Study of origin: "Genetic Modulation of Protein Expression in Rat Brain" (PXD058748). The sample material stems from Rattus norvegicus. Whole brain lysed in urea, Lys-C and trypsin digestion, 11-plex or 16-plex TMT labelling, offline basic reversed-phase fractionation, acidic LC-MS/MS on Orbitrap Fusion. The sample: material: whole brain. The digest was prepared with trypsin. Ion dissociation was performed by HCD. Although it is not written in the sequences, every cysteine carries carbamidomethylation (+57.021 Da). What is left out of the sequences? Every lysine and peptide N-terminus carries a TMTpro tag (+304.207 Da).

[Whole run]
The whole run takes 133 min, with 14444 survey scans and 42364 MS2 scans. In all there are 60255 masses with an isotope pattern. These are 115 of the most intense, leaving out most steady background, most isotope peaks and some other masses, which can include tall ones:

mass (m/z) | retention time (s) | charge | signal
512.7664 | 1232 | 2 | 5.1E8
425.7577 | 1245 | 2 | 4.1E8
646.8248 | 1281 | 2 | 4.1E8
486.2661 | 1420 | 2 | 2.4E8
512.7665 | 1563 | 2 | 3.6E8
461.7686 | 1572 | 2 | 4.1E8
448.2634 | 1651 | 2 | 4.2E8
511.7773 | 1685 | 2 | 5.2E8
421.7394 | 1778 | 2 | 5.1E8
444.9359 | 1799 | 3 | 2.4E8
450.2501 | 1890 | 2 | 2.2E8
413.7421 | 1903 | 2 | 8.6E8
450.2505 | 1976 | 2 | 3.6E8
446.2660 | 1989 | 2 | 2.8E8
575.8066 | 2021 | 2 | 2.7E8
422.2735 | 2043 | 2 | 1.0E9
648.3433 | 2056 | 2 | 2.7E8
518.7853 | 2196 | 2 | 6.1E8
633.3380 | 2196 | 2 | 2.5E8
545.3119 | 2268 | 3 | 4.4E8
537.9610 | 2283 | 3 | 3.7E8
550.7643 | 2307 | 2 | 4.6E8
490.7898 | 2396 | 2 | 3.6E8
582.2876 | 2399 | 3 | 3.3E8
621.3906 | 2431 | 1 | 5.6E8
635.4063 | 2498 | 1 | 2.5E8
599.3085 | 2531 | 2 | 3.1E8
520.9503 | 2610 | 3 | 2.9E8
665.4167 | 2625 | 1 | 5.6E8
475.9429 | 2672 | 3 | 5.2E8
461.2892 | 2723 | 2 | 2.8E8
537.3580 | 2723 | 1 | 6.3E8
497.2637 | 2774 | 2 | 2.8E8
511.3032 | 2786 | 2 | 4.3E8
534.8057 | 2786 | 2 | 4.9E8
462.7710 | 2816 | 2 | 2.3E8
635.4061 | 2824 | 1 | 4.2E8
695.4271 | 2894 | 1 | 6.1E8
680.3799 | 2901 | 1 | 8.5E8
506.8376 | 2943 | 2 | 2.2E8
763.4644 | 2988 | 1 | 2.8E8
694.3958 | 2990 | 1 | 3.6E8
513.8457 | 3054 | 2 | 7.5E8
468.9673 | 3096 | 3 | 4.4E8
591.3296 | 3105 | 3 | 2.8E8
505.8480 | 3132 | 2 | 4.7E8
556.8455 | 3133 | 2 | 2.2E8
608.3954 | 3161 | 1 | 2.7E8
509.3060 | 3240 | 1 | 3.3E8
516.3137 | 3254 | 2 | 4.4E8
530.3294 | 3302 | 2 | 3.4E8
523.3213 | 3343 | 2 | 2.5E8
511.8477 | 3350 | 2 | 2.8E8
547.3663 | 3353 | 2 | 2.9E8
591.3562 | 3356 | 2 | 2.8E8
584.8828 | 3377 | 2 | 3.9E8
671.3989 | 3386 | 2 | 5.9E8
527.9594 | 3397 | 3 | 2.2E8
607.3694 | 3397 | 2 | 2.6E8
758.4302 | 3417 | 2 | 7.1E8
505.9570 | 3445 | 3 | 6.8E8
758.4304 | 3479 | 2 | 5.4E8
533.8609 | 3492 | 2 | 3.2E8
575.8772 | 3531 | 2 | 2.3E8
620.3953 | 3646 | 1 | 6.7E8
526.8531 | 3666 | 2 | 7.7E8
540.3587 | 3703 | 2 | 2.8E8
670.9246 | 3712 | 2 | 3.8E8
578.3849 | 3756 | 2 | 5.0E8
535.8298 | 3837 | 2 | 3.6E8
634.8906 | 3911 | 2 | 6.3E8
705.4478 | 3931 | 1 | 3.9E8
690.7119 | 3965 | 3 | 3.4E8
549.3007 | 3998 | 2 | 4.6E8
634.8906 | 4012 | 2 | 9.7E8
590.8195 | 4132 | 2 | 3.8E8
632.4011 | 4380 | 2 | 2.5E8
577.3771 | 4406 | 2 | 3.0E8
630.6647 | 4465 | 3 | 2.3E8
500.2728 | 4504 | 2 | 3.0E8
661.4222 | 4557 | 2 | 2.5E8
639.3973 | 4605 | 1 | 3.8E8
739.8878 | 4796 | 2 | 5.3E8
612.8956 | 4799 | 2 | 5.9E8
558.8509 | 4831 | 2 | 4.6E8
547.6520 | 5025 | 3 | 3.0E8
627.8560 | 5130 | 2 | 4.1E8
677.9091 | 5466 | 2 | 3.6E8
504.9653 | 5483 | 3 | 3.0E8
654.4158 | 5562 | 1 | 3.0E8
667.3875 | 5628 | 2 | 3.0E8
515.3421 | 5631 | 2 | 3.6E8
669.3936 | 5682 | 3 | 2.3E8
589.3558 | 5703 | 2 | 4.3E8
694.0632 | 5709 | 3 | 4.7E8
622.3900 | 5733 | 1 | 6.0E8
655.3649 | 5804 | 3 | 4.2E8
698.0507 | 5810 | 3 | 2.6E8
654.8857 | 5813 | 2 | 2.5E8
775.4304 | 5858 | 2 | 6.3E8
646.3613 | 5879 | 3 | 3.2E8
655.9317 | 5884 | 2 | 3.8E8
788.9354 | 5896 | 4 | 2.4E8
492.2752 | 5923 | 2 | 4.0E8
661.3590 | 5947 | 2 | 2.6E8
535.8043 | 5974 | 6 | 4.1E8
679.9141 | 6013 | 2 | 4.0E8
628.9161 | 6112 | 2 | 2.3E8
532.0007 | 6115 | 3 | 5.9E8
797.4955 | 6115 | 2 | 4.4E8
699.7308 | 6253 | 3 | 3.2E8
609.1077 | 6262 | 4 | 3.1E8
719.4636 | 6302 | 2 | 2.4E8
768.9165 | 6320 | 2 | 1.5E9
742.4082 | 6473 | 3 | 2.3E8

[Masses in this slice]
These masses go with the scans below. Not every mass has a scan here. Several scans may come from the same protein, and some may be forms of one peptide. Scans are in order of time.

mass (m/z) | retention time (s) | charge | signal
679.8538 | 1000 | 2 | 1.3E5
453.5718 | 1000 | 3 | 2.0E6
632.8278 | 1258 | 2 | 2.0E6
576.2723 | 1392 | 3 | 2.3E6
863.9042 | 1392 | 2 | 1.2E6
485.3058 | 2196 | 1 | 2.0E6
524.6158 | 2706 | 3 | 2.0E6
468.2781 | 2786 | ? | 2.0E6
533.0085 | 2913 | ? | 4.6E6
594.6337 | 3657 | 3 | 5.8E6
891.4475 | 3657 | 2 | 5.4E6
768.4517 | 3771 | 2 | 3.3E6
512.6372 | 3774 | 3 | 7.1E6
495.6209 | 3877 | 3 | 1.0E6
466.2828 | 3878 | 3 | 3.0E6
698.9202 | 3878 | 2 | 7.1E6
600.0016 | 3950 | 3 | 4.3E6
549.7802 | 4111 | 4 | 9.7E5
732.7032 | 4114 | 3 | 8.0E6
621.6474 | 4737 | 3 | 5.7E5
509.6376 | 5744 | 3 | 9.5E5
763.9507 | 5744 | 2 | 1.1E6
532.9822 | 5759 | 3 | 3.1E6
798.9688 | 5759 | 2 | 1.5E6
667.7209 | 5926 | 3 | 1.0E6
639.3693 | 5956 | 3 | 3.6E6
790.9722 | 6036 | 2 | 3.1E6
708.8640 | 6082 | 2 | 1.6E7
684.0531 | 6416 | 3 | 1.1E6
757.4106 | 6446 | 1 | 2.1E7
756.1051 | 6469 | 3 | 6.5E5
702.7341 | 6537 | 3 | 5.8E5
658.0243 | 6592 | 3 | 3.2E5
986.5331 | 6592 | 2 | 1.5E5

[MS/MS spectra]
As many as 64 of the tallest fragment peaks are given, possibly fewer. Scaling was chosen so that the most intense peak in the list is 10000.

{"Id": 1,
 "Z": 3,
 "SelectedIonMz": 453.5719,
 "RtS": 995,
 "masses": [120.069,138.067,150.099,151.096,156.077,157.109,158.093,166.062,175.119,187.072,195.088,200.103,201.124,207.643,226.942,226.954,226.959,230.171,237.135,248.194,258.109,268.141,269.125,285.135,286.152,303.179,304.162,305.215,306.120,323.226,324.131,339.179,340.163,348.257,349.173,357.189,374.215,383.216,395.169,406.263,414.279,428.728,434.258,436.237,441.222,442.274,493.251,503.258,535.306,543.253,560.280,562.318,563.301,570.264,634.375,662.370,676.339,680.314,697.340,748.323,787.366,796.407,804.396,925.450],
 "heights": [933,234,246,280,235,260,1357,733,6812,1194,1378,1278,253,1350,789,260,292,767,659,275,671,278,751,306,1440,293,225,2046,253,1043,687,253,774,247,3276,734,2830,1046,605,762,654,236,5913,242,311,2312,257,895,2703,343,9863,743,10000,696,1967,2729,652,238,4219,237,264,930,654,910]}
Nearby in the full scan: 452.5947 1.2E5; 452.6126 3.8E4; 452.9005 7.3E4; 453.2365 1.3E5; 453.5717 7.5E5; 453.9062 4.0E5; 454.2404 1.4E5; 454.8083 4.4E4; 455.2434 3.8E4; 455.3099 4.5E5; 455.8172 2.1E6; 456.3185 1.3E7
Best candidate: EEVHGEAQR (firm)
Protein: Ecm29 proteasome adaptor and scaffold (Ecpas, A0A8I6A123)
Fragment ions: 157.11 -> y1-H2O, 158.09 -> y1-NH3, 175.12 -> y1, 187.07 -> internal GE, 195.09 -> internal HG, 200.10 -> internal AQ, 237.14 -> internal VH, 258.11 -> internal GEA, 286.15 -> y2-NH3, 303.18 -> y2, 305.22 -> cleaved tag, 306.12 -> internal HGE-H2O, 324.13 -> internal HGE, 349.17 -> y6++, 357.19 -> y3-NH3, 374.22 -> y3, 395.17 -> internal HGEA, 406.26 -> a1, 428.73 -> b5++, 434.26 -> b1, 493.25 -> b6++, 503.26 -> y4, 535.31 -> a2, 543.25 -> y5-NH3, 560.28 -> y5, 563.30 -> b2, 634.38 -> a3, 662.37 -> b3, 680.31 -> y6-NH3, 697.34 -> y6, 796.41 -> y7, 925.45 -> y8

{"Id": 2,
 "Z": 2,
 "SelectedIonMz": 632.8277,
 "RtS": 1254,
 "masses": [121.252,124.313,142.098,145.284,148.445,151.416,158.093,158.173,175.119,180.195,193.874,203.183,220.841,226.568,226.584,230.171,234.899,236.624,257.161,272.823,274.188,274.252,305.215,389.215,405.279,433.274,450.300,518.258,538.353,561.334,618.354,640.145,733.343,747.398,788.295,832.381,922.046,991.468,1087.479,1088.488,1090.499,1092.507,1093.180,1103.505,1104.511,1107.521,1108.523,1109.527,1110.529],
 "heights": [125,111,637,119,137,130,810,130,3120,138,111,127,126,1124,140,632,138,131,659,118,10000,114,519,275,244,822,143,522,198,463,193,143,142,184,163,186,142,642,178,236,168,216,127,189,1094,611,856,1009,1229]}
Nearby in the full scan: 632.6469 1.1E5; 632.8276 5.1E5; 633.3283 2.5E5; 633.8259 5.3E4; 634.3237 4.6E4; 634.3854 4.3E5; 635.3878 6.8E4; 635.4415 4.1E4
Best candidate: QQGEEDVR (firm)
Protein: CUGBP, Elav-like family member 6 (Celf6, A0A8I6GE07)
Fragment ions: 158.09 -> y1-NH3, 175.12 -> y1, 257.16 -> y2-NH3, 274.19 -> y2, 305.22 -> cleaved tag, 389.22 -> y3, 405.28 -> a1, 433.27 -> b1, 518.26 -> y4, 561.33 -> b2, 618.35 -> b3, 747.40 -> b4, 832.38 -> y7, 991.47 -> b6

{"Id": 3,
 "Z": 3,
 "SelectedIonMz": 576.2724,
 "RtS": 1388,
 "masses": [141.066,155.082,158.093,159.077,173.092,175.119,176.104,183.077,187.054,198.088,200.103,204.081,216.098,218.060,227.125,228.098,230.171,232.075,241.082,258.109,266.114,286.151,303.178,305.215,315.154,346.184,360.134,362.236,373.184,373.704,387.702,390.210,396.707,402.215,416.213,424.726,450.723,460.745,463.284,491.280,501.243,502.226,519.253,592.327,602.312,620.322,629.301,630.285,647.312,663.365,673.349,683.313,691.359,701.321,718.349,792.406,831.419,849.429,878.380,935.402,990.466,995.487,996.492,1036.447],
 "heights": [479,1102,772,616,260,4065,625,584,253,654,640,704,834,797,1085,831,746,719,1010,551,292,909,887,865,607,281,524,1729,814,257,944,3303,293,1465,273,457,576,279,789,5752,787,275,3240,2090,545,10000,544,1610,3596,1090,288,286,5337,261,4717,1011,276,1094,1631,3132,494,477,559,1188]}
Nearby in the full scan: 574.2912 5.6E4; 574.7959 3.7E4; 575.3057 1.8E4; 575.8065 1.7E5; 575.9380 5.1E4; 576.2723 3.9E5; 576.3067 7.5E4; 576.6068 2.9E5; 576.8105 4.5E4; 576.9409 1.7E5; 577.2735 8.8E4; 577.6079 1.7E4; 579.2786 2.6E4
Best candidate: GEEATGCAQESQR (firm)
Protein: CaM kinase-like vesicle-associated protein (Camkv, Q63092)
Fragment ions: 141.07 -> internal TG-H2O, 155.08 -> internal AT-H2O, 158.09 -> y1-NH3, 159.08 -> internal TG, 173.09 -> internal AT, 175.12 -> y1, 198.09 -> internal SQ-H2O, 200.10 -> internal AQ, 204.08 -> internal CA-CO, 216.10 -> internal SQ, 218.06 -> internal GC, 232.08 -> internal CA, 258.11 -> internal QE, 286.15 -> y2-NH3, 303.18 -> y2, 305.22 -> cleaved tag, 315.15 -> y5-H2O++, 360.13 -> internal CAQ, 362.24 -> b1, 373.18 -> y3-NH3, 390.21 -> y3, 463.28 -> a2, 491.28 -> b2, 501.24 -> y4-H2O, 502.23 -> y4-NH3, 519.25 -> y4, 592.33 -> a3, 602.31 -> b3-H2O, 620.32 -> b3, 629.30 -> y5-H2O, 630.29 -> y5-NH3, 647.31 -> y5, 663.37 -> a4, 673.35 -> b4-H2O, 691.36 -> b4, 701.32 -> y6-NH3, 718.35 -> y6, 792.41 -> b5, 831.42 -> b6-H2O, 849.43 -> b6, 878.38 -> y7, 935.40 -> y8, 1036.45 -> y9

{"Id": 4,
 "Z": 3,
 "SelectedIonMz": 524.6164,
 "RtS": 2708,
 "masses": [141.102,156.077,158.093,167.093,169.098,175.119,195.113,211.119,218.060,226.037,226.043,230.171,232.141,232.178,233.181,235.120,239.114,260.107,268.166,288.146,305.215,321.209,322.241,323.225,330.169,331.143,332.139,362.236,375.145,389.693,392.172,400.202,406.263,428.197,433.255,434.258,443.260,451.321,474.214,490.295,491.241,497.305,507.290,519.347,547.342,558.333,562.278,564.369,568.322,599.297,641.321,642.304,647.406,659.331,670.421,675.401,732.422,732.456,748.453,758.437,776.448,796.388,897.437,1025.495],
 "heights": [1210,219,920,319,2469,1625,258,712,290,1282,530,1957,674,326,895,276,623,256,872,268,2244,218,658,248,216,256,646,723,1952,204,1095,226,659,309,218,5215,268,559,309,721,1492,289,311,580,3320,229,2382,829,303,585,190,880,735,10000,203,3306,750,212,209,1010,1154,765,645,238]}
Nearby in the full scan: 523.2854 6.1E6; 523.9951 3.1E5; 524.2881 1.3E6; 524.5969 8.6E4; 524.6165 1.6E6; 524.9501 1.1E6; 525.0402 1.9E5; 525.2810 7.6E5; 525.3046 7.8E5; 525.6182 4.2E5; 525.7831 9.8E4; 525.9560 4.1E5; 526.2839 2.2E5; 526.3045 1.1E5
Best candidate: ELQTHPAVCGR (firm)
Protein: TRAF-type zinc finger domain-containing protein 1 (Trafd1, Q99MM4)
Fragment ions: 141.10 -> internal PA-CO, 158.09 -> y1-NH3, 169.10 -> internal PA, 175.12 -> y1, 211.12 -> internal TH-CO, 218.06 -> internal CG, 232.14 -> y2, 235.12 -> internal HP, 239.11 -> internal TH, 260.11 -> internal VC, 268.17 -> internal PAV, 305.22 -> cleaved tag, 330.17 -> y6++, 331.14 -> internal AVC, 375.15 -> y3-NH3, 392.17 -> y3, 406.26 -> a1, 428.20 -> internal PAVC, 434.26 -> b1, 474.21 -> y4-NH3, 491.24 -> y4, 519.35 -> a2, 547.34 -> b2, 562.28 -> y5, 642.30 -> y6-NH3, 647.41 -> a3, 659.33 -> y6, 675.40 -> b3, 748.45 -> a4, 758.44 -> b4-H2O, 776.45 -> b4, 796.39 -> y7, 897.44 -> y8, 1025.50 -> y9

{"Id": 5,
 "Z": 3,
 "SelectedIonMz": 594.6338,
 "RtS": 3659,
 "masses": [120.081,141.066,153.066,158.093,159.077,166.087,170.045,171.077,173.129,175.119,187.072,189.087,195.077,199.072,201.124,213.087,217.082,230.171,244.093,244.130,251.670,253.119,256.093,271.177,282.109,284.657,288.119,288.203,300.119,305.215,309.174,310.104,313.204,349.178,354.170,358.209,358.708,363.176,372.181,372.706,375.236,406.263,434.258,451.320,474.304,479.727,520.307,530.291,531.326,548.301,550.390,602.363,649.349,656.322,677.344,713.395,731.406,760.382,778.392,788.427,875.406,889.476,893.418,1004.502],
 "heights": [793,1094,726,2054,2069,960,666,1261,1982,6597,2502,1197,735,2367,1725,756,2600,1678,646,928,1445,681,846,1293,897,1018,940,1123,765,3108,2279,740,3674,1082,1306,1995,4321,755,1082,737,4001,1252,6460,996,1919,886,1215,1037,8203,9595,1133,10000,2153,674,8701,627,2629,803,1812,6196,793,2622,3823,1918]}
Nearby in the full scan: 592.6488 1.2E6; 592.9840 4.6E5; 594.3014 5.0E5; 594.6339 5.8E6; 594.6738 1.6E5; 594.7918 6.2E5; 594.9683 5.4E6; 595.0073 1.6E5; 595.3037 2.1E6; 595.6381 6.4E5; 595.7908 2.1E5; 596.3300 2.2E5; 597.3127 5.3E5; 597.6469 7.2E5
Best candidate: ENETDTGEAGVSLR (firm)
Protein: Centrosomal protein 170 (Cep170, A0A0G2K315)
Fragment ions: 141.07 -> internal TG-H2O, 158.09 -> y1-NH3, 159.08 -> internal TG, 173.13 -> internal SL-CO, 175.12 -> y1, 187.07 -> internal GE, 189.09 -> internal TD-CO, 199.07 -> internal TD-H2O, 201.12 -> internal SL, 217.08 -> internal TD, 244.09 -> internal NE, 244.13 -> internal GVS, 271.18 -> y2-NH3, 288.12 -> internal TGE, 288.20 -> y2, 305.22 -> cleaved tag, 358.21 -> y3-NH3, 375.24 -> y3, 406.26 -> a1, 434.26 -> b1, 474.30 -> y4, 520.31 -> a2, 530.29 -> b2-H2O, 531.33 -> y5, 548.30 -> b2, 602.36 -> y6, 649.35 -> a3, 677.34 -> b3, 713.40 -> y7-H2O, 731.41 -> y7, 760.38 -> b4-H2O, 778.39 -> b4, 788.43 -> y8, 875.41 -> b5-H2O, 889.48 -> y9, 893.42 -> b5, 1004.50 -> y10

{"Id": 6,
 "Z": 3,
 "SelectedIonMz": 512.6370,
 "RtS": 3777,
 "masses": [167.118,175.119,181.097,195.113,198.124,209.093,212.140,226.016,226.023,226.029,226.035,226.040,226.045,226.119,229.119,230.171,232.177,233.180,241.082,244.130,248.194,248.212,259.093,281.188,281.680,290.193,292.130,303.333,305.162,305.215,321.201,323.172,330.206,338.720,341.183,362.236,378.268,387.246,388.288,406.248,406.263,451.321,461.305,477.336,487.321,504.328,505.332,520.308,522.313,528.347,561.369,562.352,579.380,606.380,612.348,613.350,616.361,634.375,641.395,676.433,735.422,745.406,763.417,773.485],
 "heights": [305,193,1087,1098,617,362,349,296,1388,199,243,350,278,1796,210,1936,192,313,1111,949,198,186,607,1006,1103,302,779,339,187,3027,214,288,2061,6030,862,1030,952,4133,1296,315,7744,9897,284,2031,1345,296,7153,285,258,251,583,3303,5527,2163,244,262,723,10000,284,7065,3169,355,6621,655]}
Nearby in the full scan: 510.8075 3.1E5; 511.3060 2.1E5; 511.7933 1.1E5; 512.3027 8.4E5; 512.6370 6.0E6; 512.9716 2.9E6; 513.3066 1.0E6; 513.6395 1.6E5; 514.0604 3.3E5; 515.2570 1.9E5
Best candidate: TVEEPPQK (firm)
Protein: 17S U2 SnRNP complex component HTATSF1 (Htatsf1, A6KSQ2)
Fragment ions: 167.12 -> internal PP-CO, 195.11 -> internal PP, 198.12 -> internal PQ-CO, 226.12 -> internal PQ, 229.12 -> internal VE, 241.08 -> internal EE-H2O, 259.09 -> internal EE, 281.68 -> y2-NH3++, 290.19 -> y2++, 305.22 -> cleaved tag, 323.17 -> internal PPQ, 330.21 -> y3-NH3++, 338.72 -> y3++, 378.27 -> a1, 387.25 -> y4++, 406.26 -> b1, 451.32 -> y1, 477.34 -> a2, 487.32 -> b2-H2O, 505.33 -> b2, 561.37 -> y2-H2O, 562.35 -> y2-NH3, 579.38 -> y2, 606.38 -> a3, 616.36 -> b3-H2O, 634.38 -> b3, 676.43 -> y3, 735.42 -> a4, 745.41 -> b4-H2O, 763.42 -> b4, 773.49 -> y4

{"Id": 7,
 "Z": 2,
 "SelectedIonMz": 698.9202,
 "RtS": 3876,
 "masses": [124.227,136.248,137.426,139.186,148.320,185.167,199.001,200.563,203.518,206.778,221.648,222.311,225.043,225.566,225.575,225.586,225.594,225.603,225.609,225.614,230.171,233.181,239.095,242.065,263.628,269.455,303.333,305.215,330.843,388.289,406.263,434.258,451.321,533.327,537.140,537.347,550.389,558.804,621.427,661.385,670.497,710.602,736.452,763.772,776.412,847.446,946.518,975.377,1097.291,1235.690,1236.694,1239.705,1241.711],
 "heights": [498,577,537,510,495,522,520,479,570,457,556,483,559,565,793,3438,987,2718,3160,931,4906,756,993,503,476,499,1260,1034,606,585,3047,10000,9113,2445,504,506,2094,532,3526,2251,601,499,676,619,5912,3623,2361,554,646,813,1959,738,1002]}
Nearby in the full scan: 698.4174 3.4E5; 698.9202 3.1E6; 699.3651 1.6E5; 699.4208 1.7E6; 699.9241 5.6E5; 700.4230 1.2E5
Best candidate: EVQDAVK (good)
Protein: Adhesion G protein-coupled receptor B1 (Adgrb1, C0HL12)
Fragment ions: 305.22 -> cleaved tag, 406.26 -> a1, 434.26 -> b1, 451.32 -> y1, 533.33 -> b2, 550.39 -> y2, 621.43 -> y3, 661.39 -> b3, 736.45 -> y4, 776.41 -> b4, 847.45 -> b5, 946.52 -> b6

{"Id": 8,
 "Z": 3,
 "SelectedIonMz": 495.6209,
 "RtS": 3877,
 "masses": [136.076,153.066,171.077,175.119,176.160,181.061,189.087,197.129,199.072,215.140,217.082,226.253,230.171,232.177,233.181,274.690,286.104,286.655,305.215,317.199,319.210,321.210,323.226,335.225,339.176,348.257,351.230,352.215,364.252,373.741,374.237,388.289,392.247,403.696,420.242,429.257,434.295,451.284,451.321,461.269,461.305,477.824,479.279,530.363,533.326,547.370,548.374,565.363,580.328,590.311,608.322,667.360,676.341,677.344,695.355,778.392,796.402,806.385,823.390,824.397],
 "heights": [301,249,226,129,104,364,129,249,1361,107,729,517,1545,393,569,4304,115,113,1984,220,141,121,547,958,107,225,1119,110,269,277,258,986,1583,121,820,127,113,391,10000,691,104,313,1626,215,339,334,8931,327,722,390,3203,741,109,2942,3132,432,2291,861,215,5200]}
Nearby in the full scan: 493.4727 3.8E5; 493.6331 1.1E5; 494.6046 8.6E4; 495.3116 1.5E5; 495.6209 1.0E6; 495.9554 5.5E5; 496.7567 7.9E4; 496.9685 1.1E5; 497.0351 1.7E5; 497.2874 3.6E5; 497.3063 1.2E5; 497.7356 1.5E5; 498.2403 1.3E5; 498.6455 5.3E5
Best candidate: SSESELPK (firm)
Protein: Centrosomal protein 170 (Cep170, A0A0G2K315)
Fragment ions: 189.09 -> internal SE-CO, 199.07 -> internal SE-H2O, 217.08 -> internal SE, 274.69 -> y2++, 305.22 -> cleaved tag, 364.25 -> a1, 392.25 -> b1, 434.30 -> y1-NH3, 451.28 -> a2, 451.32 -> y1, 461.27 -> b2-H2O, 479.28 -> b2, 530.36 -> y2-H2O, 548.37 -> y2, 580.33 -> a3, 590.31 -> b3-H2O, 608.32 -> b3, 667.36 -> a4, 677.34 -> b4-H2O, 695.36 -> b4, 796.40 -> a5, 806.39 -> b5-H2O, 824.40 -> b5

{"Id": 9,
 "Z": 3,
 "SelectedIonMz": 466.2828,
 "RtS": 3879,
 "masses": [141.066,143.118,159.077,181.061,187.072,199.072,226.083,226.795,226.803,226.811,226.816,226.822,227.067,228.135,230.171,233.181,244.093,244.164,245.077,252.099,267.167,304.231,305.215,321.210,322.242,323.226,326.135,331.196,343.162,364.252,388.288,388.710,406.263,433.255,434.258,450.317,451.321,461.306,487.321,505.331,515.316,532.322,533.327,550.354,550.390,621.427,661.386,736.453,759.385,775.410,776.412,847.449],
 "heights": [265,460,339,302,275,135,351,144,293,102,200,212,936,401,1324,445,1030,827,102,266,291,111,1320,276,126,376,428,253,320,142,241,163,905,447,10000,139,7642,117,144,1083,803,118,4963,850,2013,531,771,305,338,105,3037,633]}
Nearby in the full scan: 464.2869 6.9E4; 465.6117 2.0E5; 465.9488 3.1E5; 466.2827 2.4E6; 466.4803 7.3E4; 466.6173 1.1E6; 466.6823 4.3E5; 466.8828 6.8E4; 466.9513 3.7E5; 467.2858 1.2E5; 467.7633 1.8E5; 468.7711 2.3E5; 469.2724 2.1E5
Same neutral mass as scan 7, at another charge and at about the same time. The peaks in common include that scan's b2, b3, b4, b5, y1, y2, y3 and y4.
Best candidate: EVQDAVK (firm)
Protein: Adhesion G protein-coupled receptor B1 (Adgrb1, C0HL12)
Fragment ions: 159.08 -> internal DA-CO, 187.07 -> internal DA, 228.14 -> internal VQ, 244.09 -> internal QD, 305.22 -> cleaved tag, 343.16 -> internal VQD, 406.26 -> a1, 434.26 -> b1, 451.32 -> y1, 505.33 -> a2, 515.32 -> b2-H2O, 533.33 -> b2, 550.39 -> y2, 621.43 -> y3, 661.39 -> b3, 736.45 -> y4, 759.39 -> b4-NH3, 776.41 -> b4, 847.45 -> b5

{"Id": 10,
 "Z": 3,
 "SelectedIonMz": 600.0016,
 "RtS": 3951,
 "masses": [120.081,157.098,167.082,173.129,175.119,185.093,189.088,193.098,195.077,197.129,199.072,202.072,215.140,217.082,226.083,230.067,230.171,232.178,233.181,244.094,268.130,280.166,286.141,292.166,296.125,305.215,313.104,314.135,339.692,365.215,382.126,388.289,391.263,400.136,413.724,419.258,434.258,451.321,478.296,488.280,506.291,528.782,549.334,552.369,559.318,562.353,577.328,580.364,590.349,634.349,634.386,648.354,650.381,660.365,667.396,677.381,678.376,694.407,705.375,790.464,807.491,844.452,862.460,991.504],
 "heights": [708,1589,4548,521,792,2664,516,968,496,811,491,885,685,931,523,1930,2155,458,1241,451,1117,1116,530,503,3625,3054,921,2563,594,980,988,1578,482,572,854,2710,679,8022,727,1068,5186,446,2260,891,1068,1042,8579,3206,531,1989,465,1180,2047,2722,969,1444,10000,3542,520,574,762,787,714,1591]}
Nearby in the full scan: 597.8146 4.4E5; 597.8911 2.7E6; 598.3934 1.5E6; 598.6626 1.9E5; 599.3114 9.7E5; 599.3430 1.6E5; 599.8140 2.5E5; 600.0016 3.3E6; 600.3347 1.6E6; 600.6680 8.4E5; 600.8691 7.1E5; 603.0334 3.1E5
Best candidate: NSATPSELNEK (firm)
Protein: Optineurin (Optn, Q8R5M4)
Fragment ions: 157.10 -> internal PS-CO, 167.08 -> internal PS-H2O, 185.09 -> internal PS, 189.09 -> internal SE-CO, 199.07 -> internal SE-H2O, 217.08 -> internal SE, 226.08 -> internal NE-H2O, 244.09 -> internal NE, 268.13 -> internal TPS-H2O, 286.14 -> internal TPS, 296.13 -> internal PSE-H2O, 305.22 -> cleaved tag, 314.14 -> internal PSE, 391.26 -> a1, 419.26 -> b1, 451.32 -> y1, 478.30 -> a2, 488.28 -> b2-H2O, 506.29 -> b2, 549.33 -> a3, 559.32 -> b3-H2O, 562.35 -> y2-H2O, 577.33 -> b3, 580.36 -> y2, 650.38 -> a4, 660.37 -> b4-H2O, 677.38 -> y3-NH3, 678.38 -> b4, 694.41 -> y3, 790.46 -> y4-NH3, 807.49 -> y4, 844.45 -> b6-H2O, 862.46 -> b6, 991.50 -> b7

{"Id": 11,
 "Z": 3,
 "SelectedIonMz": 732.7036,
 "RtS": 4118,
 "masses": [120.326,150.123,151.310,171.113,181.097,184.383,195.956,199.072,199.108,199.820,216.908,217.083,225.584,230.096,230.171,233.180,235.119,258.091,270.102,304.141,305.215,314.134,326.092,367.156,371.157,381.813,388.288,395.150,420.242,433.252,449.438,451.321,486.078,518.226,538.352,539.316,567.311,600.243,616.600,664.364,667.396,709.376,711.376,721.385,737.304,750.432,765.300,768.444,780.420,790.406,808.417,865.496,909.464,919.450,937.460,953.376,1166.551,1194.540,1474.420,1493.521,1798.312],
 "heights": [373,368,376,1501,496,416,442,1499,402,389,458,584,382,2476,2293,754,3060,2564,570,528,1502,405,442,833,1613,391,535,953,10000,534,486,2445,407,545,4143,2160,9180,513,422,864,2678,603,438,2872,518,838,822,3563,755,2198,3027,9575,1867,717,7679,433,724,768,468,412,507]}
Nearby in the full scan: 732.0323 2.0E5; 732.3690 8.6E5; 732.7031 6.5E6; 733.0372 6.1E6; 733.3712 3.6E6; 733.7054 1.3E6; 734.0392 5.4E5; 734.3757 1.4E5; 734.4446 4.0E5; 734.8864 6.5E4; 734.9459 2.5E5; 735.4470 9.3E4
Best candidate: DFPGSEPCHPTESK (firm)
Protein: Septin-4 (Septin4, A0A096MJN4)
Fragment ions: 171.11 -> internal PT-CO, 181.10 -> internal PT-H2O, 199.07 -> internal SE-H2O, 199.11 -> internal PT, 217.08 -> internal SE, 230.10 -> internal PC-CO, 235.12 -> internal HP, 258.09 -> internal PC, 305.22 -> cleaved tag, 314.13 -> internal SEP, 371.16 -> internal PGSE, 395.15 -> internal PCH, 420.24 -> b1, 433.25 -> y5++, 451.32 -> y1, 538.35 -> y2, 539.32 -> a2, 567.31 -> b2, 664.36 -> b3, 667.40 -> y3, 721.39 -> b4, 750.43 -> y4-H2O, 768.44 -> y4, 780.42 -> a5, 790.41 -> b5-H2O, 808.42 -> b5, 865.50 -> y5, 909.46 -> a6, 919.45 -> b6-H2O, 937.46 -> b6, 1166.55 -> a8, 1194.54 -> b8

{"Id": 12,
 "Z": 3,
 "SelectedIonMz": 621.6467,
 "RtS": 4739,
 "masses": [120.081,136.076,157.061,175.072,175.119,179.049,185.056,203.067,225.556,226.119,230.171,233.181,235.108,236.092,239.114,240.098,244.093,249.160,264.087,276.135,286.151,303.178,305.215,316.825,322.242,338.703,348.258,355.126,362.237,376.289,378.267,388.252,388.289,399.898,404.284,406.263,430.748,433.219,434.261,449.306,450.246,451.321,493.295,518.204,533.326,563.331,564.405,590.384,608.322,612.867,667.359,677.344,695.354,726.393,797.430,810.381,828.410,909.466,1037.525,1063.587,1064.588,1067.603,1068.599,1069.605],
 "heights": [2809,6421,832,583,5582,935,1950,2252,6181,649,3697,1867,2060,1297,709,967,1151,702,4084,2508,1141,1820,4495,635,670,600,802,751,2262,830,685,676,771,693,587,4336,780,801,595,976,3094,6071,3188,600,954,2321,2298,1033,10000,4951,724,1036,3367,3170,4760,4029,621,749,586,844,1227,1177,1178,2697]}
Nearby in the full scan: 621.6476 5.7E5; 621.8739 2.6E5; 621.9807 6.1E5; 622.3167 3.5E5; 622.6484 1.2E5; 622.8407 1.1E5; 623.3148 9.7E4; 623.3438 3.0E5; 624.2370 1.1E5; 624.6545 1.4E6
Best candidate: TSDSDQQAYLFQR (firm)
Protein: Optineurin (Optn, Q8R5M4)
Fragment ions: 120.08 -> immonium F, 136.08 -> immonium Y, 175.07 -> internal SD-CO, 175.12 -> y1, 185.06 -> internal SD-H2O, 203.07 -> internal SD, 235.11 -> internal AY, 244.09 -> internal DQ, 276.14 -> internal FQ, 286.15 -> y2-NH3, 303.18 -> y2, 305.22 -> cleaved tag, 378.27 -> a1, 406.26 -> b1, 433.22 -> y3-NH3, 450.25 -> y3, 493.30 -> b2, 563.33 -> y4, 608.32 -> b3, 667.36 -> a4, 677.34 -> b4-H2O, 695.35 -> b4, 726.39 -> y5, 797.43 -> y6, 810.38 -> b5

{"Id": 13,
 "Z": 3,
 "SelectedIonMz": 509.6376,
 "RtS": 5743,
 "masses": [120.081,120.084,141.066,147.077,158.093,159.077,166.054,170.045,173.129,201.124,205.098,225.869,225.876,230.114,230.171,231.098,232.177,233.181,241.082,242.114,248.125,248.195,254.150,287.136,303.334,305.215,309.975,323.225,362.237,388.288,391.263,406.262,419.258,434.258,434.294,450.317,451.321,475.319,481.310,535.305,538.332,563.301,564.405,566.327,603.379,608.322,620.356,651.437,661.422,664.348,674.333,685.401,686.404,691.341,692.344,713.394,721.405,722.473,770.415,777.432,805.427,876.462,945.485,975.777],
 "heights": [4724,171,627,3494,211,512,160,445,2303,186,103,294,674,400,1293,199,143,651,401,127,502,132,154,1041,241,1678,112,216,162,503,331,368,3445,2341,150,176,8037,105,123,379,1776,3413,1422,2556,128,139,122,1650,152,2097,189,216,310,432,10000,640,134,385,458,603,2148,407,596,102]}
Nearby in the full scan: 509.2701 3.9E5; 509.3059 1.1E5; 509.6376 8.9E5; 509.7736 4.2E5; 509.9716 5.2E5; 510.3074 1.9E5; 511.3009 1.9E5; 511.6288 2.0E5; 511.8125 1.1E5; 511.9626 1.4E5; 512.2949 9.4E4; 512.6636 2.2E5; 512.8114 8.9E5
Best candidate: EEELASLK (firm)
Protein: Adenylyltransferase and sulfurtransferase MOCS3 (Mocs3, A0ABK0L1R3)
Fragment ions: 141.07 -> internal AS-H2O, 159.08 -> internal AS, 173.13 -> internal SL-CO, 201.12 -> internal SL, 305.22 -> cleaved tag, 406.26 -> a1, 434.26 -> b1, 434.29 -> y1-NH3, 451.32 -> y1, 535.31 -> a2, 563.30 -> b2, 564.41 -> y2, 651.44 -> y3, 664.35 -> a3, 674.33 -> b3-H2O, 692.34 -> b3, 722.47 -> y4, 777.43 -> a4, 805.43 -> b4, 876.46 -> b5, 945.49 -> b6-H2O

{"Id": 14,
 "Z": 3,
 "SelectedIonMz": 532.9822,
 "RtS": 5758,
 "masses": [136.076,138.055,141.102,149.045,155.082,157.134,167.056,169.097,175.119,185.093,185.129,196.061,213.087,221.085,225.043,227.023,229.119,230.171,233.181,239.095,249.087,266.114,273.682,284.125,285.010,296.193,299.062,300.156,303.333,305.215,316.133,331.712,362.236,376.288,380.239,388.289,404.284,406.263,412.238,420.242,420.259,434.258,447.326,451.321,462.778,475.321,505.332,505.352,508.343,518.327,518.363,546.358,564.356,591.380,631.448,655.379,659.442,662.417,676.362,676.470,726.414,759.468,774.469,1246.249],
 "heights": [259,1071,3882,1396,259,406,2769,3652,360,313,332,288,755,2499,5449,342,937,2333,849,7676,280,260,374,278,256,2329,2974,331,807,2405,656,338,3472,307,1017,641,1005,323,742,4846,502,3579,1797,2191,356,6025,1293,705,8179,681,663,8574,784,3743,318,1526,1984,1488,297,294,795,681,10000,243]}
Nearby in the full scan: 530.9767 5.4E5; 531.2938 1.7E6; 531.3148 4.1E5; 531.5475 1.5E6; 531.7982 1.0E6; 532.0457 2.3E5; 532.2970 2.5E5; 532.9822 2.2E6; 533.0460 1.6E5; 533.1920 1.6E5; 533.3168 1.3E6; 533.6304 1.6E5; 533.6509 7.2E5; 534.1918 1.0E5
Best candidate: GIALDPAM[Oxidation]GK (firm)
Protein: Prolow-density lipoprotein receptor-related protein 1 (Lrp1, G3V928)
Fragment ions: 284.13 -> internal DPA, 300.16 -> internal ALD, 305.22 -> cleaved tag, 316.13 -> internal PAM[Oxidation], 362.24 -> b1, 380.24 -> y5-CH4SO++, 412.24 -> y5++, 447.33 -> a2, 451.32 -> y1, 475.32 -> b2, 508.34 -> y2, 518.36 -> a3, 546.36 -> b3, 591.38 -> y3-CH4SO, 631.45 -> a4, 655.38 -> y3, 659.44 -> b4, 662.42 -> y4-CH4SO, 726.41 -> y4, 759.47 -> y5-CH4SO, 774.47 -> b5

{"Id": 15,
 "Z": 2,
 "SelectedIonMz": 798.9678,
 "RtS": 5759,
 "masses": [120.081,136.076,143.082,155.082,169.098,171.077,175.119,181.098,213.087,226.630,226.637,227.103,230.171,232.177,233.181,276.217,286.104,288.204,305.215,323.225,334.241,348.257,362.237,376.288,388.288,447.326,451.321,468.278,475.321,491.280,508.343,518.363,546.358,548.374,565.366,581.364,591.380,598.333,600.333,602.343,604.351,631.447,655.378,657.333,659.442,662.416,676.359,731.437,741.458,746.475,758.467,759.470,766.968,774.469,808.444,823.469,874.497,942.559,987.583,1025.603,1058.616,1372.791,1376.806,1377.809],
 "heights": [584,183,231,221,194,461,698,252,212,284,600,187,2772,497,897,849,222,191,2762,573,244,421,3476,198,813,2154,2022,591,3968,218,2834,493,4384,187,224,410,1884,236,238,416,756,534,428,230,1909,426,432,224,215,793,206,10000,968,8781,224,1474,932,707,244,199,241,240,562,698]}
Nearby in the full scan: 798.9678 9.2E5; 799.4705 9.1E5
Same neutral mass as scan 14, at another charge and at about the same time. Shared peaks include scan 14's b1, b2, b3, b4, b5, y1, y2 and y3.
Best candidate: GIALDPAM[Oxidation]GK (firm)
Protein: Prolow-density lipoprotein receptor-related protein 1 (Lrp1, G3V928)
Fragment ions: 169.10 -> internal PA, 213.09 -> internal DP, 305.22 -> cleaved tag, 334.24 -> a1, 362.24 -> b1, 447.33 -> a2, 451.32 -> y1, 475.32 -> b2, 508.34 -> y2, 518.36 -> a3, 546.36 -> b3, 591.38 -> y3-CH4SO, 631.45 -> a4, 655.38 -> y3, 659.44 -> b4, 662.42 -> y4-CH4SO, 746.48 -> a5, 759.47 -> y5-CH4SO, 766.97 -> prec-CH4SO++, 774.47 -> b5, 823.47 -> y5, 874.50 -> y6-CH4SO, 942.56 -> b7, 987.58 -> y7-CH4SO, 1025.60 -> b8-CH4SO, 1058.62 -> y8-CH4SO

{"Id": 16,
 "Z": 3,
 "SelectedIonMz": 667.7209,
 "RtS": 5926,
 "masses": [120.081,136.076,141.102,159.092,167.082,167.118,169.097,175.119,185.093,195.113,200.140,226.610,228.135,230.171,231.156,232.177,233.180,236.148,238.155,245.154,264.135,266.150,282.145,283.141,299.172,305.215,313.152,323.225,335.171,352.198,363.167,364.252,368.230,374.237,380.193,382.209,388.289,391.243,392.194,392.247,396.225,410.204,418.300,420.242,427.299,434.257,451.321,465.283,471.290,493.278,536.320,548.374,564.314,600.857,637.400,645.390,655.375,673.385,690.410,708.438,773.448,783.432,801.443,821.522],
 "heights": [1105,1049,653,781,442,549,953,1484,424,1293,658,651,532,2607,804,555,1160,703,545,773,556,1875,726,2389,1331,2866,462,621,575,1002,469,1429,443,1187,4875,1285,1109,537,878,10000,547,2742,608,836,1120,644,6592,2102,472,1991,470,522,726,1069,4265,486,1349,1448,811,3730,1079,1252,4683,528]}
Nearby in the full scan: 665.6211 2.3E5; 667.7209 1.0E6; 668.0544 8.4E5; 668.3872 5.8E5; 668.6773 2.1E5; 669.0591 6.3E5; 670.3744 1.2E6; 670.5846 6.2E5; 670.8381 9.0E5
Best candidate: SPPSQPPANIAWK (firm)
Protein: Contactin-6 (Cntn6, P97528)
Fragment ions: 141.10 -> internal PA-CO, 159.09 -> immonium W, 167.08 -> internal PS-H2O, 167.12 -> internal PP-CO, 169.10 -> internal PA, 185.09 -> internal PS, 195.11 -> internal PP, 200.14 -> internal NI-CO, 228.14 -> internal NI, 264.14 -> internal PPS-H2O, 266.15 -> internal PPA, 282.15 -> internal PPS, 283.14 -> internal PAN, 299.17 -> internal ANI, 305.22 -> cleaved tag, 313.15 -> internal PSQ, 364.25 -> a1, 380.19 -> internal PPAN, 392.25 -> b1, 396.23 -> internal PANI, 410.20 -> internal PPSQ, 451.32 -> y1, 471.29 -> b2-H2O, 493.28 -> internal PPANI, 564.31 -> internal PPANIA, 600.86 -> y8++, 637.40 -> y2, 645.39 -> a4, 655.38 -> b4-H2O, 673.39 -> b4, 708.44 -> y3, 773.45 -> a5, 783.43 -> b5-H2O, 801.44 -> b5, 821.52 -> y4

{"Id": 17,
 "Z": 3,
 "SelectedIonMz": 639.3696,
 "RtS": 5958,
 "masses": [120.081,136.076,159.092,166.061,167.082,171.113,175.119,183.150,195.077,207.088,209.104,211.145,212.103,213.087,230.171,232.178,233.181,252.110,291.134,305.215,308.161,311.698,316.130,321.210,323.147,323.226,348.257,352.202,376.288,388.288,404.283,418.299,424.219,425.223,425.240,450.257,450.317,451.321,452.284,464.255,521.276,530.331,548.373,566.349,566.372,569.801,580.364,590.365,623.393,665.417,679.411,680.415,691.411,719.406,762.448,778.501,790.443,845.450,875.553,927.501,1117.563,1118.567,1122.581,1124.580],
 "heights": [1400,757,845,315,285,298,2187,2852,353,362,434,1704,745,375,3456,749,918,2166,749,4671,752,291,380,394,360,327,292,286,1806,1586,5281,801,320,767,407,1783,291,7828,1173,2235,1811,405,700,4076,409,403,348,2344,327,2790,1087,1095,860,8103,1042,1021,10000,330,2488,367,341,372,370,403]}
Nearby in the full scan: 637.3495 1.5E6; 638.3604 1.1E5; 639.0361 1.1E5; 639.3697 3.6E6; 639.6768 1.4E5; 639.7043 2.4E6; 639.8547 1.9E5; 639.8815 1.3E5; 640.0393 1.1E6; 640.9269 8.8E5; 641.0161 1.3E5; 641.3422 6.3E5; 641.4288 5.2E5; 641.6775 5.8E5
Best candidate: VWEAHNPLVDK (firm)
Protein: Metastasis-associated protein MTA1 (Mta1, Q62599)
Fragment ions: 159.09 -> immonium W, 183.15 -> internal PL-CO, 209.10 -> internal AH, 211.15 -> internal PL, 212.10 -> internal NP, 252.11 -> internal HN, 305.22 -> cleaved tag, 316.13 -> internal WE, 323.15 -> internal AHN, 376.29 -> a1, 404.28 -> b1, 425.24 -> internal PLVD, 451.32 -> y1, 464.26 -> b5++, 521.28 -> b6++, 566.35 -> y2, 569.80 -> b7++, 590.37 -> b2, 665.42 -> y3, 691.41 -> a3, 719.41 -> b3, 762.45 -> a4, 778.50 -> y4, 790.44 -> b4, 875.55 -> y5, 927.50 -> b5

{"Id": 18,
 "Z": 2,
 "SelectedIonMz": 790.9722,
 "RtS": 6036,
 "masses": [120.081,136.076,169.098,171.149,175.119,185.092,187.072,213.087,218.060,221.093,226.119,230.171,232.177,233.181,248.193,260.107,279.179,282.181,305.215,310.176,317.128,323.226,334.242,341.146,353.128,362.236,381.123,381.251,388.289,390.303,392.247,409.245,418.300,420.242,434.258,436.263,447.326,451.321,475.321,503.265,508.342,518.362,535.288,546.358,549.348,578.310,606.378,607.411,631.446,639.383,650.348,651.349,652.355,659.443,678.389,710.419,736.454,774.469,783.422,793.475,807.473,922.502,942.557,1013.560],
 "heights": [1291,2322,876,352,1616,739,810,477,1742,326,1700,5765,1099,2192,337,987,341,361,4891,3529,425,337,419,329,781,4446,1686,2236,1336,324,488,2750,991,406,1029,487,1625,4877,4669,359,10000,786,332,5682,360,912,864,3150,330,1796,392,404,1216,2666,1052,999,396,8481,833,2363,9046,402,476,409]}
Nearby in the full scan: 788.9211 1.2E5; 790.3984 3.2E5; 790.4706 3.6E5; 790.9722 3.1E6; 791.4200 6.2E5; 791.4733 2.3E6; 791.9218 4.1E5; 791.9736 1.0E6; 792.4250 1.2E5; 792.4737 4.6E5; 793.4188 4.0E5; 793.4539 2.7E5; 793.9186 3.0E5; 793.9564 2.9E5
Relative to scan 15, this peptide measures about 15.99 Da lighter. The peaks in common include that scan's b1, b2, b3, b4, b5, b7, y1 and y2. Shifted by that mass: scan 15's y3 to 639.38, y5 to 807.47.
Best candidate: GIALDPAMGK (firm)
Protein: Prolow-density lipoprotein receptor-related protein 1 (Lrp1, G3V928)
Fragment ions: 169.10 -> internal PA, 185.09 -> internal DP-CO, 213.09 -> internal DP, 260.11 -> internal AMG, 305.22 -> cleaved tag, 334.24 -> a1, 362.24 -> b1, 447.33 -> a2, 451.32 -> y1, 475.32 -> b2, 508.34 -> y2, 518.36 -> a3, 546.36 -> b3, 631.45 -> a4, 639.38 -> y3, 659.44 -> b4, 710.42 -> y4, 774.47 -> b5, 807.47 -> y5, 922.50 -> y6, 942.56 -> b7

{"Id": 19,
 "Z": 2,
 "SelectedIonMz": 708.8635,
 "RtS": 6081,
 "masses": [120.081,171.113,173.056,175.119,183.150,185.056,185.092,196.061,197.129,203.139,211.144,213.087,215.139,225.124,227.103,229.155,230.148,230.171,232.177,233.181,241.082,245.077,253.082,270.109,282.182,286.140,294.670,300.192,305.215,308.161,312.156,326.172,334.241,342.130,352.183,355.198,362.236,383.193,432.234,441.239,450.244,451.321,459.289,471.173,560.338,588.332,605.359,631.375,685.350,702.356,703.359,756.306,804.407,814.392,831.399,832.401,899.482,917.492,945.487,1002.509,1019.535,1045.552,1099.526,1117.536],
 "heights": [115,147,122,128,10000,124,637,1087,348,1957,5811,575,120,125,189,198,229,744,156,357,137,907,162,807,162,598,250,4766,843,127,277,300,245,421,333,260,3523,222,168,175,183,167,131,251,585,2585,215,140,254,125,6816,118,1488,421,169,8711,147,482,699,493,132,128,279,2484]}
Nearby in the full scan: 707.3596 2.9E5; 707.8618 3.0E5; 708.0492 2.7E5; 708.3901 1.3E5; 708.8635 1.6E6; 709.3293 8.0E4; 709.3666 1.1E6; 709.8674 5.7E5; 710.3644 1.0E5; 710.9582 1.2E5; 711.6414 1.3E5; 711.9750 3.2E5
Best candidate: GPEDEIGDPLA (firm)
Protein: Prolow-density lipoprotein receptor-related protein 1 (Lrp1, G3V928)
Fragment ions: 171.11 -> internal IG, 173.06 -> internal GD, 183.15 -> internal PL-CO, 185.09 -> internal DP-CO, 203.14 -> y2, 211.14 -> internal PL, 213.09 -> internal DP, 227.10 -> internal PE, 245.08 -> internal ED, 270.11 -> internal GDP, 282.18 -> y3-H2O, 286.14 -> internal IGD, 300.19 -> y3, 305.22 -> cleaved tag, 326.17 -> internal DPL, 334.24 -> a1, 342.13 -> internal PED, 362.24 -> b1, 383.19 -> internal IGDP, 459.29 -> b2, 471.17 -> internal PEDE, 560.34 -> a3, 588.33 -> b3, 685.35 -> b4-H2O, 703.36 -> b4, 804.41 -> a5, 814.39 -> b5-H2O, 832.40 -> b5, 917.49 -> a6, 945.49 -> b6, 1002.51 -> b7, 1099.53 -> b8-H2O, 1117.54 -> b8

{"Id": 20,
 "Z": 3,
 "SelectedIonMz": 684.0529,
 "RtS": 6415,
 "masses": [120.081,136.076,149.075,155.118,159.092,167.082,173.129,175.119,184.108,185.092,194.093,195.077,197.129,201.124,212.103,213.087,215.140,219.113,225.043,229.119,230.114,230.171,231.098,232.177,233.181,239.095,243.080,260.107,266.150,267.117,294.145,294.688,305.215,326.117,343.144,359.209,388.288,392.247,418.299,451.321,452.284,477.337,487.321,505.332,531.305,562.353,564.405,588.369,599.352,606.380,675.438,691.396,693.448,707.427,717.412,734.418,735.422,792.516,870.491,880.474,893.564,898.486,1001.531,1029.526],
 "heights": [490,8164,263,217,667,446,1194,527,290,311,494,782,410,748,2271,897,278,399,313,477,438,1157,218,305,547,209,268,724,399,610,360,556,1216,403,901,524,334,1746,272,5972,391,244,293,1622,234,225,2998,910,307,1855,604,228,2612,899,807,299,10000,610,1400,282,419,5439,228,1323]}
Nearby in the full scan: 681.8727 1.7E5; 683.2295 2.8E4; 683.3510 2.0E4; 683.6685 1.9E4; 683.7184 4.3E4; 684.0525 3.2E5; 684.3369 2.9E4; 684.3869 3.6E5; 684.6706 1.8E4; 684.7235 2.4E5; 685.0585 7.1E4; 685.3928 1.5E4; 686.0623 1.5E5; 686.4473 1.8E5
Best candidate: SLTEYMQTVELK (firm)
Protein: Kinesin heavy chain isoform 5A (Kif5a, Q6QLM7)
Fragment ions: 136.08 -> immonium Y, 173.13 -> internal TV-CO, 197.13 -> internal LT-H2O, 201.12 -> internal TV, 212.10 -> internal QT-H2O, 213.09 -> internal TE-H2O, 215.14 -> internal LT, 229.12 -> internal VE, 230.11 -> internal QT, 231.10 -> internal TE, 260.11 -> internal MQ, 305.22 -> cleaved tag, 392.25 -> b1, 451.32 -> y1, 477.34 -> a2, 487.32 -> b2-H2O, 505.33 -> b2, 564.41 -> y2, 588.37 -> b3-H2O, 606.38 -> b3, 675.44 -> y3-H2O, 693.45 -> y3, 707.43 -> a4, 717.41 -> b4-H2O, 735.42 -> b4, 792.52 -> y4, 870.49 -> a5, 880.47 -> b5-H2O, 893.56 -> y5, 898.49 -> b5, 1001.53 -> a6, 1029.53 -> b6

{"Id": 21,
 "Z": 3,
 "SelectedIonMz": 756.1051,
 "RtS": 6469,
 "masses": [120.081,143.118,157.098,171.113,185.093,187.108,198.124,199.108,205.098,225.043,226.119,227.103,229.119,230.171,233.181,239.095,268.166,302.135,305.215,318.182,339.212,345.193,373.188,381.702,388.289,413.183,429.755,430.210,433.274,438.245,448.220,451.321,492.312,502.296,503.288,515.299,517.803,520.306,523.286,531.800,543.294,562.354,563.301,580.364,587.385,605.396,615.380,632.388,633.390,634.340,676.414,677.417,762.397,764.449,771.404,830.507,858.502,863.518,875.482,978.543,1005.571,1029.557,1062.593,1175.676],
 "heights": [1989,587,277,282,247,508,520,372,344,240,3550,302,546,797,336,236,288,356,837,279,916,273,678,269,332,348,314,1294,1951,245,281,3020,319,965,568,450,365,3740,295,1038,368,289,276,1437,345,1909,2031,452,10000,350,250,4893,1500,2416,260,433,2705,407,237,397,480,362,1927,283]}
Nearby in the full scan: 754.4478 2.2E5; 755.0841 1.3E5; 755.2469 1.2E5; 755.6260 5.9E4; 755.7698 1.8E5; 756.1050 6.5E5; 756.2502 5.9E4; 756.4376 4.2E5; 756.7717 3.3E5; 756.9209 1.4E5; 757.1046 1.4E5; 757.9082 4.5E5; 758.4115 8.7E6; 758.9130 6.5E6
Best candidate: QSLPQFGIIDVSPEK (firm)
Protein: protein-tyrosine-phosphatase (Ptprr, G3V6L5)
Fragment ions: 120.08 -> immonium F, 143.12 -> internal GI-CO, 157.10 -> internal SP-CO, 171.11 -> internal GI, 185.09 -> internal SP, 187.11 -> internal VS, 198.12 -> internal PQ-CO, 199.11 -> internal PE-CO, 205.10 -> internal FG, 226.12 -> internal PQ, 227.10 -> internal PE, 229.12 -> internal ID, 302.14 -> internal DVS, 305.22 -> cleaved tag, 318.18 -> internal FGI, 339.21 -> y3++, 373.19 -> internal PQF, 430.21 -> internal PQFG, 433.27 -> b1, 451.32 -> y1, 492.31 -> a2, 502.30 -> b2-H2O, 520.31 -> b2, 543.29 -> internal PQFGI, 562.35 -> y2-H2O, 580.36 -> y2, 605.40 -> a3, 615.38 -> b3-H2O, 633.39 -> b3, 677.42 -> y3, 764.45 -> y4, 830.51 -> a5, 858.50 -> b5, 863.52 -> y5, 978.54 -> y6, 1005.57 -> b6, 1062.59 -> b7, 1175.68 -> b8

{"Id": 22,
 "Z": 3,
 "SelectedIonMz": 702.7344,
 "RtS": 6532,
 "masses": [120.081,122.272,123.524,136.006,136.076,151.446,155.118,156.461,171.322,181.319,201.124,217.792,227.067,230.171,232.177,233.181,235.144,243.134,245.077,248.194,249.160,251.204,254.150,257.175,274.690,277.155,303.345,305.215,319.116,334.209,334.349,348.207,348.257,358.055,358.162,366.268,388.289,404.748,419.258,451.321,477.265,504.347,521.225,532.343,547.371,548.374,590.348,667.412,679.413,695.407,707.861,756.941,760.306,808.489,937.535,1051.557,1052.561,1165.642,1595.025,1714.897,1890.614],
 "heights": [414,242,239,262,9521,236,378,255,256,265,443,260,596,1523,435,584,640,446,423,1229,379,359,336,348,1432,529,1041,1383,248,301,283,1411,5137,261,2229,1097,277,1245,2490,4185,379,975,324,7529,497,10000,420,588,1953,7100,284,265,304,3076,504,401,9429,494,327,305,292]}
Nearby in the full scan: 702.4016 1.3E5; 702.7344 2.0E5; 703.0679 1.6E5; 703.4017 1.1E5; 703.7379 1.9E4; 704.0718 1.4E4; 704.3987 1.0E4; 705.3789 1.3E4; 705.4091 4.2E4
Best candidate: NIYLEDIYVMPK (firm)
Protein: Spermidine/spermine N1-acetyltransferase family member 2 (Sat2, A0A0G2K1J8)
Fragment ions: 136.08 -> immonium Y, 227.07 -> internal ED-H2O, 243.13 -> internal LE, 245.08 -> internal ED, 249.16 -> internal IY-CO, 274.69 -> y2++, 277.16 -> internal IY, 305.22 -> cleaved tag, 358.16 -> internal LED, 419.26 -> b1, 451.32 -> y1, 504.35 -> a2, 521.23 -> internal YLED, 532.34 -> b2, 548.37 -> y2, 667.41 -> a3, 679.41 -> y3, 695.41 -> b3, 808.49 -> b4, 937.54 -> b5, 1052.56 -> b6, 1165.64 -> b7

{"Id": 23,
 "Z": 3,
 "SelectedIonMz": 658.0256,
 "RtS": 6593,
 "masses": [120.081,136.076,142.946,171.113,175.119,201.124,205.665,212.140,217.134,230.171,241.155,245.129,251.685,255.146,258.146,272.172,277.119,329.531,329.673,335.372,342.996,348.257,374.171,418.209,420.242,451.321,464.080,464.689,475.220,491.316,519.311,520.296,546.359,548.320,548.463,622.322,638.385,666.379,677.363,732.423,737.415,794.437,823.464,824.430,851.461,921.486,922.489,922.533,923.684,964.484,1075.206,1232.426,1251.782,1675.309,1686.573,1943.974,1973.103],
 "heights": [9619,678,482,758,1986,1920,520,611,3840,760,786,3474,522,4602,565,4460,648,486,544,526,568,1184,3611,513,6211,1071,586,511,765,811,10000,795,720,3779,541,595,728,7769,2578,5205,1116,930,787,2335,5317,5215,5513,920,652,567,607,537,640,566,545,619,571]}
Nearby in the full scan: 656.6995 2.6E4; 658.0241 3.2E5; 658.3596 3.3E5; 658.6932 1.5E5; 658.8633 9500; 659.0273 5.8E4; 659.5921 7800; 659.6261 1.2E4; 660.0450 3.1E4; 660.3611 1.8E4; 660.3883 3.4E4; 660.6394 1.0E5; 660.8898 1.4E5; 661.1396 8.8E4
Best candidate: DVFAGGVTPFELYPR (firm)
Protein: Tectonin beta-propeller repeat containing 2 (Tecpr2, A0ABK0LI88)
Fragment ions: 120.08 -> immonium F, 136.08 -> immonium Y, 175.12 -> y1, 201.12 -> internal VT, 217.13 -> internal PF-CO, 245.13 -> internal PF, 255.15 -> y2-NH3, 258.15 -> internal GVT, 272.17 -> y2, 277.12 -> internal FE, 374.17 -> internal PFE, 418.21 -> y3-NH3, 420.24 -> b1, 475.22 -> internal TPFE, 491.32 -> a2, 519.31 -> b2, 548.32 -> y4, 638.39 -> a3, 666.38 -> b3, 677.36 -> y5, 737.42 -> b4, 794.44 -> b5, 823.46 -> a6, 824.43 -> y6, 851.46 -> b6, 921.49 -> y7, 922.49 -> y7 isotope

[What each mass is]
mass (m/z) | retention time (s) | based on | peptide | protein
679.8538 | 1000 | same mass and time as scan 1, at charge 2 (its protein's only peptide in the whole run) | EEVHGEAQR | Ecpas (rests on one peptide)
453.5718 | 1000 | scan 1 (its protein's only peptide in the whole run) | EEVHGEAQR | Ecpas (rests on one peptide)
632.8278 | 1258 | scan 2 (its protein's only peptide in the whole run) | QQGEEDVR | Celf6 (rests on one peptide)
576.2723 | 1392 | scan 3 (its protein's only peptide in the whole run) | GEEATGCAQESQR | Camkv (rests on one peptide)
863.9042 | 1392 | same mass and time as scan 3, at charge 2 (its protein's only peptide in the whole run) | GEEATGCAQESQR | Camkv (rests on one peptide)
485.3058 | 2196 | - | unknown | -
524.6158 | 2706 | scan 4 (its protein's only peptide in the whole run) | ELQTHPAVCGR | Trafd1 (rests on one peptide)
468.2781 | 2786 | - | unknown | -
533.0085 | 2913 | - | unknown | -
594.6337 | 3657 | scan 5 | ENETDTGEAGVSLR | Cep170
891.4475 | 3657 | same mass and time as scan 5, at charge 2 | ENETDTGEAGVSLR | Cep170
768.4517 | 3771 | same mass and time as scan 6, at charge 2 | TVEEPPQK | Htatsf1
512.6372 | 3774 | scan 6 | TVEEPPQK | Htatsf1
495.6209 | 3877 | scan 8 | SSESELPK | Cep170
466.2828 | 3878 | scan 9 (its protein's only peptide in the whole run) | EVQDAVK | Adgrb1 (rests on one peptide)
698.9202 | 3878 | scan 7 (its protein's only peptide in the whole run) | EVQDAVK | Adgrb1 (rests on one peptide)
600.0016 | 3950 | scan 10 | NSATPSELNEK | Optn
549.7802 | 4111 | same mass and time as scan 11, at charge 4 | DFPGSEPCHPTESK | Septin4
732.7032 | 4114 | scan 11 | DFPGSEPCHPTESK | Septin4
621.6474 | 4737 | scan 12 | TSDSDQQAYLFQR | Optn
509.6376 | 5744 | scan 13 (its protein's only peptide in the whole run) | EEELASLK | Mocs3 (rests on one peptide)
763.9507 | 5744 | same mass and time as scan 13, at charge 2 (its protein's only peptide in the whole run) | EEELASLK | Mocs3 (rests on one peptide)
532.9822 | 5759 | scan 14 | GIALDPAM[Oxidation]GK | Lrp1
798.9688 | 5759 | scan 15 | GIALDPAM[Oxidation]GK | Lrp1
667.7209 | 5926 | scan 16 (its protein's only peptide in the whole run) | SPPSQPPANIAWK | Cntn6 (rests on one peptide)
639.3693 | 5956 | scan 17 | VWEAHNPLVDK | Mta1
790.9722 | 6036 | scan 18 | GIALDPAMGK | Lrp1
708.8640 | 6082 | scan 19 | GPEDEIGDPLA | Lrp1
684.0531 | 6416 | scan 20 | SLTEYMQTVELK | Kif5a
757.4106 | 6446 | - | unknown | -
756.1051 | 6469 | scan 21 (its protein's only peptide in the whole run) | QSLPQFGIIDVSPEK | Ptprr (rests on one peptide)
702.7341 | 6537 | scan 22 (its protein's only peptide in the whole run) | NIYLEDIYVMPK | Sat2 (rests on one peptide)
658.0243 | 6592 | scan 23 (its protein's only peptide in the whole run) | DVFAGGVTPFELYPR | Tecpr2 (rests on one peptide)
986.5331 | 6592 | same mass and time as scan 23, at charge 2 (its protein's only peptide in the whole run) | DVFAGGVTPFELYPR | Tecpr2 (rests on one peptide)

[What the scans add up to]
- Scans 5 and 8: 2 peptides of Centrosomal protein 170 (Cep170, A0A0G2K315). These scans cover residues 125-132 and 670-683 of its 1650 residues.
- Scans 10 and 12: 2 peptides of Optineurin (Optn, Q8R5M4). These scans cover residues 345-355 and 530-542 of its 585 residues.
- Scans 14, 15, 18 and 19: 2 peptides of Prolow-density lipoprotein receptor-related protein 1 (Lrp1, G3V928). These scans cover residues 328-337 and 4535-4545 of its 4545 residues.